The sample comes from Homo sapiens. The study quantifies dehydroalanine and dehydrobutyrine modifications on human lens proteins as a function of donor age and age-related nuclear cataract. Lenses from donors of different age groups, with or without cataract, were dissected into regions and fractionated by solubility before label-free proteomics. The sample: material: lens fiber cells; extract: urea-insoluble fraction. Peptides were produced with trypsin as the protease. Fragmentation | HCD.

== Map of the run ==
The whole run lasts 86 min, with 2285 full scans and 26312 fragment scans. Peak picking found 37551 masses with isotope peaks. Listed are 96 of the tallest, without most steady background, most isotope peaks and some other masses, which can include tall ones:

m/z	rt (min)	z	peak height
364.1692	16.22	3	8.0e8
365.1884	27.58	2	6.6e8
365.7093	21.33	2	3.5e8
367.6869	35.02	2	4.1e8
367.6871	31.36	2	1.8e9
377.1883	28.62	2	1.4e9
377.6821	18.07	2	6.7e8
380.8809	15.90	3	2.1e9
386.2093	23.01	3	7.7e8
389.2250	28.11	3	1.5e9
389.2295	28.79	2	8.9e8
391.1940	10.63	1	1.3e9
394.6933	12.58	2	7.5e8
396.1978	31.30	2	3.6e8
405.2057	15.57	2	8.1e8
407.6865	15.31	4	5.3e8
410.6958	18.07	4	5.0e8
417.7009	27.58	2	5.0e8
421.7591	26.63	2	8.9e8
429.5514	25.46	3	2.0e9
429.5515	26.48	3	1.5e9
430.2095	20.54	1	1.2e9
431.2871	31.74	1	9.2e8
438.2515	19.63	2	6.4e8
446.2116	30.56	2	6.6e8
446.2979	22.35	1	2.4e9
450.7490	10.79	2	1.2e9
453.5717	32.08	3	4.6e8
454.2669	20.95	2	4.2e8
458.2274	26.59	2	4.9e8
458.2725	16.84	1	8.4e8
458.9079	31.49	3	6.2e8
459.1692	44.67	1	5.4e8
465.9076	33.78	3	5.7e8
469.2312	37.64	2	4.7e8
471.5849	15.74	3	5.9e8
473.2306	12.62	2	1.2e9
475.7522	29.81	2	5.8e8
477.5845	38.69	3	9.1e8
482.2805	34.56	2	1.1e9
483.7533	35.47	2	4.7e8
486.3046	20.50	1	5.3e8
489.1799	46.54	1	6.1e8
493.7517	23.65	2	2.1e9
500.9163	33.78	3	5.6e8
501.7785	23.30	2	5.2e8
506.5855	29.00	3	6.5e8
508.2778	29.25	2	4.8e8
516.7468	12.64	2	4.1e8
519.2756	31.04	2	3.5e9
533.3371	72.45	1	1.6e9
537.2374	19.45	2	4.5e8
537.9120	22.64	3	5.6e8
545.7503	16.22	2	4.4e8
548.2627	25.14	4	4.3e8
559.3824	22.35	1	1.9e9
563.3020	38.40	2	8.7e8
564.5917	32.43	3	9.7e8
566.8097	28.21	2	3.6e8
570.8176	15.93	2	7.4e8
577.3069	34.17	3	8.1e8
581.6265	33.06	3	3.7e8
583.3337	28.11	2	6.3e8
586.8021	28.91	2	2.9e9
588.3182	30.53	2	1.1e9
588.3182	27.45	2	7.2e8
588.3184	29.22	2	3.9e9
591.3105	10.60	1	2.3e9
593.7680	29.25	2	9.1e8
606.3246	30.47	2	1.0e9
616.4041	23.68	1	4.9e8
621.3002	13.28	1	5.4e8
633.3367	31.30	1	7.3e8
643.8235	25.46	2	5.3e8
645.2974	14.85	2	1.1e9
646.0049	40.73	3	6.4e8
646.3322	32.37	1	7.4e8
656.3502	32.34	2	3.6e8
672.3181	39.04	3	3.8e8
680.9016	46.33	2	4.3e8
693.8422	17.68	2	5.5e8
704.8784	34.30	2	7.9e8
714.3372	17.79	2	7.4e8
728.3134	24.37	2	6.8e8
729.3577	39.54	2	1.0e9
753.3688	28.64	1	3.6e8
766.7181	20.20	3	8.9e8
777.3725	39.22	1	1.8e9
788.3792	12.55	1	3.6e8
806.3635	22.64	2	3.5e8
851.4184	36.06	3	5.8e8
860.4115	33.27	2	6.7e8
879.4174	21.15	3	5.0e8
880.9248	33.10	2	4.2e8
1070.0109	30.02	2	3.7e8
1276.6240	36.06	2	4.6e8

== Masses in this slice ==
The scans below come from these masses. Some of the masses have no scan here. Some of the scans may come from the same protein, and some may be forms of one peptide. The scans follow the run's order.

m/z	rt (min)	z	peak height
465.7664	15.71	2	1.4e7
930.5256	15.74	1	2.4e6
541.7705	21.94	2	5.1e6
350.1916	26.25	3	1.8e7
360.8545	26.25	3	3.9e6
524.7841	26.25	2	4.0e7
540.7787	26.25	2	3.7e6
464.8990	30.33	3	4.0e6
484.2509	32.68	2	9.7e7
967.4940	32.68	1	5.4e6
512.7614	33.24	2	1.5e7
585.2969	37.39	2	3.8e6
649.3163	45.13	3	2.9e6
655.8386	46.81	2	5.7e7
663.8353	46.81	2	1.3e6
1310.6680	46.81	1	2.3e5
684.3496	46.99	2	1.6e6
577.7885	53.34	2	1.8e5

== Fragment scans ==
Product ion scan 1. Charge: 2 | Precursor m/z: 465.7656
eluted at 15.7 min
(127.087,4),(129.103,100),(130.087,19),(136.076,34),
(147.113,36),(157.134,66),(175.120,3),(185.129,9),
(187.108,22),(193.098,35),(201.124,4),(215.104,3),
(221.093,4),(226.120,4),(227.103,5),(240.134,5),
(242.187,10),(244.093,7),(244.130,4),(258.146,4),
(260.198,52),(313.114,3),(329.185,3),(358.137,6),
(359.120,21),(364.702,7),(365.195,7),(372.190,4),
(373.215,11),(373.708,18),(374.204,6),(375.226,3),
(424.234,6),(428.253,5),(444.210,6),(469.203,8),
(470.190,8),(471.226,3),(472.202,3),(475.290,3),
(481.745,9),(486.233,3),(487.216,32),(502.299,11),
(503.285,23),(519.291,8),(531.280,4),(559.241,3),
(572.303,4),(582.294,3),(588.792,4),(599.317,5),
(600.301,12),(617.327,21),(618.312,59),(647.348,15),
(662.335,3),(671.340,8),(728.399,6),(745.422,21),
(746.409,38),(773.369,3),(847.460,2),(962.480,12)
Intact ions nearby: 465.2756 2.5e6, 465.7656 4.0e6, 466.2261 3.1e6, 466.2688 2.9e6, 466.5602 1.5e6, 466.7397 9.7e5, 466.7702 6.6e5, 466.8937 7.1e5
Fragment matches: 147.113 y1 | 260.198 y2 | 375.226 y3 | 503.285 y5 | 618.312 y6 | 746.409 y7 | 373.708 y7(2+) | 185.129 b2 | 428.253 b4 | 671.340 b7 | 129.103 y1-H2O | 130.087 y1-NH3 | 242.187 y2-H2O | 600.301 y6-H2O | 728.399 y7-H2O | 364.702 y7-H2O(2+) | 365.195 y7-NH3(2+) | 157.134 a2 | 244.093 int(DGA) | 244.130 int(KD) | 359.120 int(DGAN[+0.9840]) | 372.190 int(KDGA)
Matches:
1) AIKDGAN[+0.9840]IK: 99%

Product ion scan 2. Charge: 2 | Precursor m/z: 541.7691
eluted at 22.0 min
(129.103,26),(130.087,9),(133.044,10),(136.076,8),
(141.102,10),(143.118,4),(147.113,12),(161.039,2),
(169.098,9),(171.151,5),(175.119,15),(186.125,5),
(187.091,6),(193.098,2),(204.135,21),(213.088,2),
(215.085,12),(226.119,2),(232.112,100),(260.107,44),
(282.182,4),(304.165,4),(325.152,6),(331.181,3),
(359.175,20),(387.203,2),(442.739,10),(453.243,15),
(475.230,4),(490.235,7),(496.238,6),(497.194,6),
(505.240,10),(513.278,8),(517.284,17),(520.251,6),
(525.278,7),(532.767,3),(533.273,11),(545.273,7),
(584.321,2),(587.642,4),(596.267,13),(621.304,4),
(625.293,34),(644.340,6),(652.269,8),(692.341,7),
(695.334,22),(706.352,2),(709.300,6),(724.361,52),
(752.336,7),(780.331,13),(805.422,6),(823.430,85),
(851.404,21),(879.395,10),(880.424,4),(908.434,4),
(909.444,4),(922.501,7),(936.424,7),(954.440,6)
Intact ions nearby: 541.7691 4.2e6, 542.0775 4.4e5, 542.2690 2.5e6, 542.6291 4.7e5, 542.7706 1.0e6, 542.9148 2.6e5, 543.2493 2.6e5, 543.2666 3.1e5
Fragment matches: 147.113 y1 | 204.135 y2 | 625.293 y7 | 724.361 y8 | 823.430 y9 | 922.501 y10 | 260.107 b2 | 359.175 b3 | 652.269 b6 | 709.300 b7 | 780.331 b8 | 879.395 b9 | 936.424 b10 | 129.103 y1-H2O | 130.087 y1-NH3 | 186.125 y2-H2O | 706.352 y8-H2O | 805.422 y9-H2O | 453.243 y10-NH3(2+) | 133.044 a1 | 232.112 a2 | 331.181 a3 | 752.336 a8 | 851.404 a9 | 908.434 a10 | 532.767 p-H2O(2+) | 909.444 a10 isotope
Matches:
1) C[+57.0215]VVVGDGAVGK, carrying a sodium ion in place of a proton (+21.982 Da) at an undetermined site: 90%

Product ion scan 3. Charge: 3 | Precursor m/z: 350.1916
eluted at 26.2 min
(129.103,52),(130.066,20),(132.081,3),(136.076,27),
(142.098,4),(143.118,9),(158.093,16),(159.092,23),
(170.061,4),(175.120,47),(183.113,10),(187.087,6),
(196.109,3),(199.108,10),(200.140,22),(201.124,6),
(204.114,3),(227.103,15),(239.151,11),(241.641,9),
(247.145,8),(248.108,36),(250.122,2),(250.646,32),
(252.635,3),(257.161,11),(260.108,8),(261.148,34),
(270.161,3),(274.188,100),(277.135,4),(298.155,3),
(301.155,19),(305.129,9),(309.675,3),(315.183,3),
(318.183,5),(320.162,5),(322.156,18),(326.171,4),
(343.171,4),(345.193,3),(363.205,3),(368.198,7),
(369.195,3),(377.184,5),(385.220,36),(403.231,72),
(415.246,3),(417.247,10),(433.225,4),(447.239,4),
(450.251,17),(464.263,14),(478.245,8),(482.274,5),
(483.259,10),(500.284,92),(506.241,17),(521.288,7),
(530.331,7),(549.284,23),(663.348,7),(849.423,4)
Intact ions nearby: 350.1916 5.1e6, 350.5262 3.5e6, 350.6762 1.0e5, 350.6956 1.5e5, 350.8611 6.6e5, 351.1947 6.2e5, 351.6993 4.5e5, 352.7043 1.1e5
Fragment matches: 175.120 y1 | 274.188 y2 | 403.231 y3 | 500.284 y4 | 250.646 y4(2+) | 663.348 y5 | 849.423 y6 | 200.140 b2 | 549.284 b4 | 158.093 y1-NH3 | 257.161 y2-NH3 | 385.220 y3-H2O | 482.274 y4-H2O | 483.259 y4-NH3 | 241.641 y4-H2O(2+) | 183.113 b2-NH3 | 369.195 b3-NH3 | 521.288 a4 | 199.108 int(PE-CO) | 227.103 int(PE) | 315.183 int(KW) | 326.171 int(PEV) | 478.245 int(KWY) | 136.076 imm(Y) | 159.092 imm(W)
Matches:
1) AKWYPEVR: 98%

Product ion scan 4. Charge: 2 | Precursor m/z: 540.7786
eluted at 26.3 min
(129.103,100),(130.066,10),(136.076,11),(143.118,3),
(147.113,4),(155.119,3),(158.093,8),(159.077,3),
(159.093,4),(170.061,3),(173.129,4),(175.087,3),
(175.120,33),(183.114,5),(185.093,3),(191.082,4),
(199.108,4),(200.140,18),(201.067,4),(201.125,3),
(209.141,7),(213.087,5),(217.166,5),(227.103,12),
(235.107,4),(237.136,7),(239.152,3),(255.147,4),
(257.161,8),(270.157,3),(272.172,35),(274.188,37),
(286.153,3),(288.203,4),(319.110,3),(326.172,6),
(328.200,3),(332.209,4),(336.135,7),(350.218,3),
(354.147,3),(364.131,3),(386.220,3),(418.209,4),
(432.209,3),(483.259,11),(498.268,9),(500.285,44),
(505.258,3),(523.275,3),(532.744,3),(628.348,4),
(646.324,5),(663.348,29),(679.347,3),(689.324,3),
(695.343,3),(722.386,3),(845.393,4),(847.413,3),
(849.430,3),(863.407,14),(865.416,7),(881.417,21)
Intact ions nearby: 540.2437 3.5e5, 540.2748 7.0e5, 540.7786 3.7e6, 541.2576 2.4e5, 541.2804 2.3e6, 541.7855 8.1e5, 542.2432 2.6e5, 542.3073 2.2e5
Against scan 3, this peptide measures about 31.99 Da heavier. Shared peaks include scan 3's b2, y1, y2, y4 and y5. Moved by the same mass: scan 3's y6 to 881.417.
Fragment matches: 175.120 y1 | 274.188 y2 | 500.285 y4 | 663.348 y5 | 881.417 y6 | 505.258 y7(2+) | 200.140 b2 | 418.209 b3 | 158.093 y1-NH3 | 257.161 y2-NH3 | 483.259 y4-NH3 | 646.324 y5-NH3 | 863.407 y6-H2O | 432.209 y6-H2O(2+) | 183.114 b2-NH3 | 199.108 int(PE-CO) | 227.103 int(PE) | 326.172 int(PEV) | 136.076 imm(Y) | 159.093 imm(W)
Matches:
1) AKW[+31.9898]YPEVR: 90%

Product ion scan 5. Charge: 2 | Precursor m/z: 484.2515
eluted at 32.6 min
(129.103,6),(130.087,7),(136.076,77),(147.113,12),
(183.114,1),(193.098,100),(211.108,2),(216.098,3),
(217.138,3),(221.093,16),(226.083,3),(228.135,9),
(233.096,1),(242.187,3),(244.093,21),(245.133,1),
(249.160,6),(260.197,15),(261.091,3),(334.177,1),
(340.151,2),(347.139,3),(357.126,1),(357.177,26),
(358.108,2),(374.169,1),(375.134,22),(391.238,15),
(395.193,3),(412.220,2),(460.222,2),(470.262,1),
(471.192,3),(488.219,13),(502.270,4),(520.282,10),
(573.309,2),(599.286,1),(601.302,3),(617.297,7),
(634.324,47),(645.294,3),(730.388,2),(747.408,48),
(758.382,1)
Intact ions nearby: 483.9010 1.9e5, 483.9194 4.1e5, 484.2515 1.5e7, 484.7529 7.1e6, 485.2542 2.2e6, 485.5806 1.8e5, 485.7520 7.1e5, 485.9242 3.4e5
Fragment matches: 147.113 y1 | 260.197 y2 | 391.238 y3 | 520.282 y4 | 634.324 y5 | 747.408 y6 | 221.093 b2 | 334.177 b3 | 129.103 y1-H2O | 130.087 y1-NH3 | 242.187 y2-H2O | 502.270 y4-H2O | 617.297 y5-NH3 | 730.388 y6-NH3 | 193.098 a2 | 216.098 int(NE-CO) | 217.138 int(ML-CO) | 226.083 int(NE-H2O) | 228.135 int(IN) | 233.096 int(EM-CO) | 244.093 int(NE) | 245.133 int(ML) | 261.091 int(EM) | 357.126 int(NEM-H2O) | 357.177 int(INE) | 375.134 int(NEM) | 488.219 int(INEM) | 136.076 imm(Y)
Matches:
1) GYINEMLK: 99%

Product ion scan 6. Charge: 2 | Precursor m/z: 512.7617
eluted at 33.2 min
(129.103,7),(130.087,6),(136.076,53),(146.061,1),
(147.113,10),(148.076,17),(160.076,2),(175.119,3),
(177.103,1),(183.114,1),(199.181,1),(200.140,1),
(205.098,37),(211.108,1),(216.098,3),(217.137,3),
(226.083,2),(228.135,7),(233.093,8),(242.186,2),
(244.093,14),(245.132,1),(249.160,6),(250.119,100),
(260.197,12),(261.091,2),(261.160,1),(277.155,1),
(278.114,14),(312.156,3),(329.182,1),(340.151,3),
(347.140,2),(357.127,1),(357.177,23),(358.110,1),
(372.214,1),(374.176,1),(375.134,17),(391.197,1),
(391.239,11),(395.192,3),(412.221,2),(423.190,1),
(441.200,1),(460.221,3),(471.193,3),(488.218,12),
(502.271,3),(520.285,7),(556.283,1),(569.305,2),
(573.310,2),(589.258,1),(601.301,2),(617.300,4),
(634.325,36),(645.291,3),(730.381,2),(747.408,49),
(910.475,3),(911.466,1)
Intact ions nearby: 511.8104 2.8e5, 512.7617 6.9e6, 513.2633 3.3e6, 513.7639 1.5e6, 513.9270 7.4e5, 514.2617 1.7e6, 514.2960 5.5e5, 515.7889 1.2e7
Relative to scan 5, the neutral mass is about 57.02 Da heavier. The peaks in common include that scan's y1, y2, y3, y4, y5 and y6. Shifted by that mass: scan 5's b2 to 278.114, b3 to 391.197.
Fragment matches: 147.113 y1 | 260.197 y2 | 391.239 y3 | 520.285 y4 | 634.325 y5 | 747.408 y6 | 910.475 y7 | 278.114 b2 | 391.197 b3 | 129.103 y1-H2O | 130.087 y1-NH3 | 242.186 y2-H2O | 502.271 y4-H2O | 617.300 y5-NH3 | 730.381 y6-NH3 | 488.218 b4-NH3 | 250.119 a2 | 200.140 int(IN-CO) | 216.098 int(NE-CO) | 217.137 int(ML-CO) | 226.083 int(NE-H2O) | 228.135 int(IN) | 244.093 int(NE) | 245.132 int(ML) | 249.160 int(YI-CO) | 261.091 int(EM) | 277.155 int(YI) | 357.177 int(INE) | 374.176 int(EML) | 375.134 int(NEM) | 136.076 imm(Y)
Matches:
1) [+57.0215]-GYINEMLK: 85%
2) other: 15%

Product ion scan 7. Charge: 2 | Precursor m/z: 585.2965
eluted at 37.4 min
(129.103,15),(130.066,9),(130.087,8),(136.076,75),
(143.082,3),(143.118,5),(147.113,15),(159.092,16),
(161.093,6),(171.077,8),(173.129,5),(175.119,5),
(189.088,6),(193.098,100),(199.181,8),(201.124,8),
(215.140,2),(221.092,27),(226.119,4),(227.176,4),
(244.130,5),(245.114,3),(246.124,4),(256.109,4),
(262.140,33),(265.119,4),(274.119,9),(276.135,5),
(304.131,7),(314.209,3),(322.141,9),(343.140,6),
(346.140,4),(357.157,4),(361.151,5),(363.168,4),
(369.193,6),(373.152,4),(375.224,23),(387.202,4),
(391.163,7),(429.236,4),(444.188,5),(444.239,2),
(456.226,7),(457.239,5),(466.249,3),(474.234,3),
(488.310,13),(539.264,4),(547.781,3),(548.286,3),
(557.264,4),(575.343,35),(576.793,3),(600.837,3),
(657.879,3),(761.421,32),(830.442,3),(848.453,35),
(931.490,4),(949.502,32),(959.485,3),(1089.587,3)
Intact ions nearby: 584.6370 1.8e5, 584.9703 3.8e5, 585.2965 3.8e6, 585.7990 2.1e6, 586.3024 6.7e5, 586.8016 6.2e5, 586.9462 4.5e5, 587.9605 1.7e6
Fragment matches: 147.113 y1 | 262.140 y2 | 375.224 y3 | 488.310 y4 | 575.343 y5 | 761.421 y6 | 848.453 y7 | 949.502 y8 | 221.092 b2 | 322.141 b3 | 129.103 y1-H2O | 130.087 y1-NH3 | 244.130 y2-H2O | 245.114 y2-NH3 | 830.442 y7-H2O | 931.490 y8-H2O | 466.249 y8-H2O(2+) | 547.781 y9-H2O(2+) | 304.131 b3-H2O | 391.163 b4-H2O | 193.098 a2 | 161.093 int(TS-CO) | 171.077 int(TS-H2O) | 173.129 int(SL-CO) | 189.088 int(TS) | 199.181 int(LL-CO) | 201.124 int(SL) | 227.176 int(LL) | 246.124 int(SW-CO) | 256.109 int(SW-H2O) | 265.119 int(YT) | 274.119 int(SW) | 314.209 int(SLL) | 343.140 int(SWS-H2O) | 361.151 int(SWS) | 369.193 int(WSL-H2O) | 387.202 int(WSL) | 429.236 int(SLLD) | 474.234 int(SWSL) | 136.076 imm(Y) | 159.092 imm(W) | 548.286 y9-H2O(2+) isotope
Matches:
1) GYTSWSLLDK: 99%

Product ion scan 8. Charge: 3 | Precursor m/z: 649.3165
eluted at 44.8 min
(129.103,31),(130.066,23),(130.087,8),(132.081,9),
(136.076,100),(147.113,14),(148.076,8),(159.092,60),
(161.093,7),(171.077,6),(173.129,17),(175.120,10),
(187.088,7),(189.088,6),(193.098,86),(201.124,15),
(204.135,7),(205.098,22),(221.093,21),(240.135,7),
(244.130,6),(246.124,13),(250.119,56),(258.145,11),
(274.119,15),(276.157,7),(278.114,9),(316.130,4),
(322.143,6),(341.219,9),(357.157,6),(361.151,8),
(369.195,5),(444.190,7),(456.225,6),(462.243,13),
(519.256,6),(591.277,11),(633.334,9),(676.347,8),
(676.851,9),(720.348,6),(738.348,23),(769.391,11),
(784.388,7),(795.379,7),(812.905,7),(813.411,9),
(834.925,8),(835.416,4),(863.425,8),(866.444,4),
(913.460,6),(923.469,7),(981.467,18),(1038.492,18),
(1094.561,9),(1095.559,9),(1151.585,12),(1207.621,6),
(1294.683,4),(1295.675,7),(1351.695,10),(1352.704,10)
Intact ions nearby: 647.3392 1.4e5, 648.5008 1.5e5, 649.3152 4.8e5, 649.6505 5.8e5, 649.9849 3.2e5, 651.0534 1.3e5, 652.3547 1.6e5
Fragment matches: no ion series assigned
Matches: no confident match

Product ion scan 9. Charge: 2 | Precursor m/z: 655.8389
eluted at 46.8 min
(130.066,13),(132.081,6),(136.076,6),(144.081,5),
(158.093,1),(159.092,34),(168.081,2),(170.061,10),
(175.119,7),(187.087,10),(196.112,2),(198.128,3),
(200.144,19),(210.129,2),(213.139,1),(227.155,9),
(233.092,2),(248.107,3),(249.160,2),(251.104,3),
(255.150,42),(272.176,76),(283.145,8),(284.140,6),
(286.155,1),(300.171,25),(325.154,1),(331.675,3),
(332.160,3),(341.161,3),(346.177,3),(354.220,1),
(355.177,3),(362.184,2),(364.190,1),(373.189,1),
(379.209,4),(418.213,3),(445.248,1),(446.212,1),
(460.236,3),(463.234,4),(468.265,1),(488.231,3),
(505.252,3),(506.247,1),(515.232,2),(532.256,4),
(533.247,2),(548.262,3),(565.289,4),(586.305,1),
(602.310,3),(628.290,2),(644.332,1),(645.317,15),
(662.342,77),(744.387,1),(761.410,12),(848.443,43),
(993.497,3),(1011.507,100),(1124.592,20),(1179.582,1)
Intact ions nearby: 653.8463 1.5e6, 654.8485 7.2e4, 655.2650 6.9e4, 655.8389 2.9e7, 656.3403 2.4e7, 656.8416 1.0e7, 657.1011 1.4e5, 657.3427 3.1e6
Fragment matches: 175.119 y1 | 379.209 y3 | 565.289 y4 | 662.342 y5 | 331.675 y5(2+) | 761.410 y6 | 848.443 y7 | 1011.507 y8 | 1124.592 y9 | 300.171 b2 | 463.234 b3 | 158.093 y1-NH3 | 362.184 y3-NH3 | 548.262 y4-NH3 | 645.317 y5-NH3 | 744.387 y6-NH3 | 993.497 y8-H2O | 532.256 b4-H2O | 272.176 a2 | 233.092 int(YS-H2O) | 251.104 int(YS) | 284.140 int(PW) | 341.161 int(PWG) | 346.177 int(LYS-H2O) | 364.190 int(LYS) | 488.231 int(PWGF) | 136.076 imm(Y) | 159.092 imm(W)
Matches:
1) WLYSVPWGFR: 99%

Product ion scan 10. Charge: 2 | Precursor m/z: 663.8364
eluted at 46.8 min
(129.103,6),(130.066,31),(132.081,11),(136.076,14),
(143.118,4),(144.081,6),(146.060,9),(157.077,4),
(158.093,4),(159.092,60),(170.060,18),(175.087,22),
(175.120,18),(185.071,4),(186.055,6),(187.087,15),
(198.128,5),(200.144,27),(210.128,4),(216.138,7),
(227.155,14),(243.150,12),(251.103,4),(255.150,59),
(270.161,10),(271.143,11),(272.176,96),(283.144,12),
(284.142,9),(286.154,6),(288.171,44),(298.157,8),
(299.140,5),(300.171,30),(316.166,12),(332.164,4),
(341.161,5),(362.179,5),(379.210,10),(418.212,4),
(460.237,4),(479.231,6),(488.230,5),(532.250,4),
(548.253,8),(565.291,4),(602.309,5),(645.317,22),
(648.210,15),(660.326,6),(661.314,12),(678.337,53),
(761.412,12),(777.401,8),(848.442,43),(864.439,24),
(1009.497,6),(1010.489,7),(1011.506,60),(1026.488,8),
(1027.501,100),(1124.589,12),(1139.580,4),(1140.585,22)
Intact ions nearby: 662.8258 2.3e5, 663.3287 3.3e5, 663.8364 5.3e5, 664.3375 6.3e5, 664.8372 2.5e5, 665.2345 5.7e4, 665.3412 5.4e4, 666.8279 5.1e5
Fragment matches: 175.120 y1 | 379.210 y3 | 565.291 y4 | 678.337 y5 | 777.401 y6 | 864.439 y7 | 1027.501 y8 | 1140.585 y9 | 300.171 b2 | 158.093 y1-NH3 | 362.179 y3-NH3 | 661.314 y5-NH3 | 1009.497 y8-H2O | 272.176 a2 | 251.103 int(YS) | 136.076 imm(Y) | 159.092 imm(W)
Matches:
1) WLYSVP[+15.9949]WGFR: 45%
2) WLYSVPW[+15.9949]GFR: 30%
3) other: 25%

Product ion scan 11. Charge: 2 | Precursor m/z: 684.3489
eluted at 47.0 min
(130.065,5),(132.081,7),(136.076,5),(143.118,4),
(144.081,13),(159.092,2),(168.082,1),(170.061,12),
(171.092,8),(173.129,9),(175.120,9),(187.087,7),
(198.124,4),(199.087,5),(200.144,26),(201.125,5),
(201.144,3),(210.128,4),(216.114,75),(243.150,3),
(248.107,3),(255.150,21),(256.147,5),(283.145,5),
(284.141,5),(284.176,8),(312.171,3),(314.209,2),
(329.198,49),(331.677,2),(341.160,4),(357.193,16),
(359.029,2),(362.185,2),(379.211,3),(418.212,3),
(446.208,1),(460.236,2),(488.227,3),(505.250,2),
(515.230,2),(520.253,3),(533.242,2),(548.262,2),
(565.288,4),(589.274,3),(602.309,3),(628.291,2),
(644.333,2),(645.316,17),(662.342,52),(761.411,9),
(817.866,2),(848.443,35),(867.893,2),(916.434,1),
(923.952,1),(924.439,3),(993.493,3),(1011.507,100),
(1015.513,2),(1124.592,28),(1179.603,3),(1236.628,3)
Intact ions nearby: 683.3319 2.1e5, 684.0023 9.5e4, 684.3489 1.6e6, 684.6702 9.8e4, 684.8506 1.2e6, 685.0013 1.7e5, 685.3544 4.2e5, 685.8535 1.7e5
Relative to scan 9, this peptide measures about 57.02 Da heavier. Recurring here: that scan's y3, y4, y5, y5(2+), y6, y7, y8 and y9. Shifted by that mass: that scan's b2 to 357.193, b3 to 520.253.
Fragment matches: 175.120 y1 | 379.211 y3 | 565.288 y4 | 662.342 y5 | 331.677 y5(2+) | 761.411 y6 | 848.443 y7 | 1011.507 y8 | 1124.592 y9 | 357.193 b2 | 520.253 b3 | 362.185 y3-NH3 | 548.262 y4-NH3 | 645.316 y5-NH3 | 993.493 y8-H2O | 589.274 b4-H2O | 216.114 a1 | 329.198 a2 | 256.147 int(PW-CO) | 284.141 int(PW) | 341.160 int(PWG) | 488.227 int(PWGF) | 136.076 imm(Y) | 159.092 imm(W)
Matches:
1) [+57.0215]-WLYSVPWGFR: 90%

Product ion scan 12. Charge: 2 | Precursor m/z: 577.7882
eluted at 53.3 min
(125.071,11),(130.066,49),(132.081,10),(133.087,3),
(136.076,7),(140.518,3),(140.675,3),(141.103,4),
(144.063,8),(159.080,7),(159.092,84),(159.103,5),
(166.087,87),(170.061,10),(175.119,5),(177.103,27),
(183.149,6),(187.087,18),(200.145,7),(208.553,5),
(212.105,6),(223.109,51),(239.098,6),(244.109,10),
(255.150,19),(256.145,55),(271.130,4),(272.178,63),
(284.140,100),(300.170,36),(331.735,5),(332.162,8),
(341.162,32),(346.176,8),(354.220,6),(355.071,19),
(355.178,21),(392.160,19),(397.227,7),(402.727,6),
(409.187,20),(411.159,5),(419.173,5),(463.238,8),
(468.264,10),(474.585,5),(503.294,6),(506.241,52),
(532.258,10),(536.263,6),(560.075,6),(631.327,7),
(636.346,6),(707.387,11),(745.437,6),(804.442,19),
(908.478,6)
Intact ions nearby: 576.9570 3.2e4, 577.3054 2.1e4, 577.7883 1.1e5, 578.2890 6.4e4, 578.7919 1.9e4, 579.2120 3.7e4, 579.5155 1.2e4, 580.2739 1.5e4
Relative to scan 9, the neutral mass is about 156.10 Da lighter. Shared peaks include scan 9's b2 and b3. Shifted by that mass: scan 9's y3 to 223.109 (y2 here), y4 to 409.187 (y3 here), y5 to 506.241 (y4 here).
Fragment matches: 166.087 y1 | 223.109 y2 | 409.187 y3 | 506.241 y4 | 300.170 b2 | 463.238 b3 | 532.258 b4-H2O | 631.327 b5-H2O | 272.178 a2 | 244.109 int(WG) | 256.145 int(PW-CO) | 284.140 int(PW) | 341.162 int(PWG) | 136.076 imm(Y) | 159.092 imm(W)
Matches:
1) WLYSVPWGF: 99%

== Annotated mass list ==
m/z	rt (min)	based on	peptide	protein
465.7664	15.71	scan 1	AIKDGAN[+0.9840]IK	LCTL
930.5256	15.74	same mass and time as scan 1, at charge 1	AIKDGAN[+0.9840]IK	LCTL
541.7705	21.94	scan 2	C[+57.0215]VVVGDGAVGK with a sodium ion in place of a proton (+21.982 Da); the site is not settled	RAC1 (or a close relative)
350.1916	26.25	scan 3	AKWYPEVR	RAC1 (or a close relative)
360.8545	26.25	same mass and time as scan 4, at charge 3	AKW[+31.9898]YPEVR	RAC1 (or a close relative)
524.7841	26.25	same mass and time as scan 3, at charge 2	AKWYPEVR	RAC1 (or a close relative)
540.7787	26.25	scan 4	AKW[+31.9898]YPEVR	RAC1 (or a close relative)
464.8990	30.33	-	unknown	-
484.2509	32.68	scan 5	GYINEMLK	LCTL
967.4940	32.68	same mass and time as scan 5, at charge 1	GYINEMLK	LCTL
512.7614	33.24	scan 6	[+57.0215]-GYINEMLK	LCTL
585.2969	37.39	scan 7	GYTSWSLLDK	LCTL
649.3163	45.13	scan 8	unknown	-
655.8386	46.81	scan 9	WLYSVPWGFR	LCTL
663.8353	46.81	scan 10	WLYSVP[+15.9949]WGFR (only a guess)	LCTL, if the peptide is right
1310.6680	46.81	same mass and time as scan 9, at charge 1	WLYSVPWGFR	LCTL
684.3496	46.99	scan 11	[+57.0215]-WLYSVPWGFR	LCTL
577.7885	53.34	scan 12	WLYSVPWGF	LCTL

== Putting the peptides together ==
- Scans 1, 5, 6, 7, 9, 11 and 12: 5 peptides of Lactase-like protein (LCTL, Q6UWM7). These scans cover residues 383-392 and 434-460 of its 567 residues. Scan 10 may belong here too.
- Scans 2, 3 and 4: 2 peptides of Ras-related C3 botulinum toxin substrate 1 (RAC1, P63000). These scans cover residues 6-16 and 95-102 of its 192 residues. Each could also come from a close relative.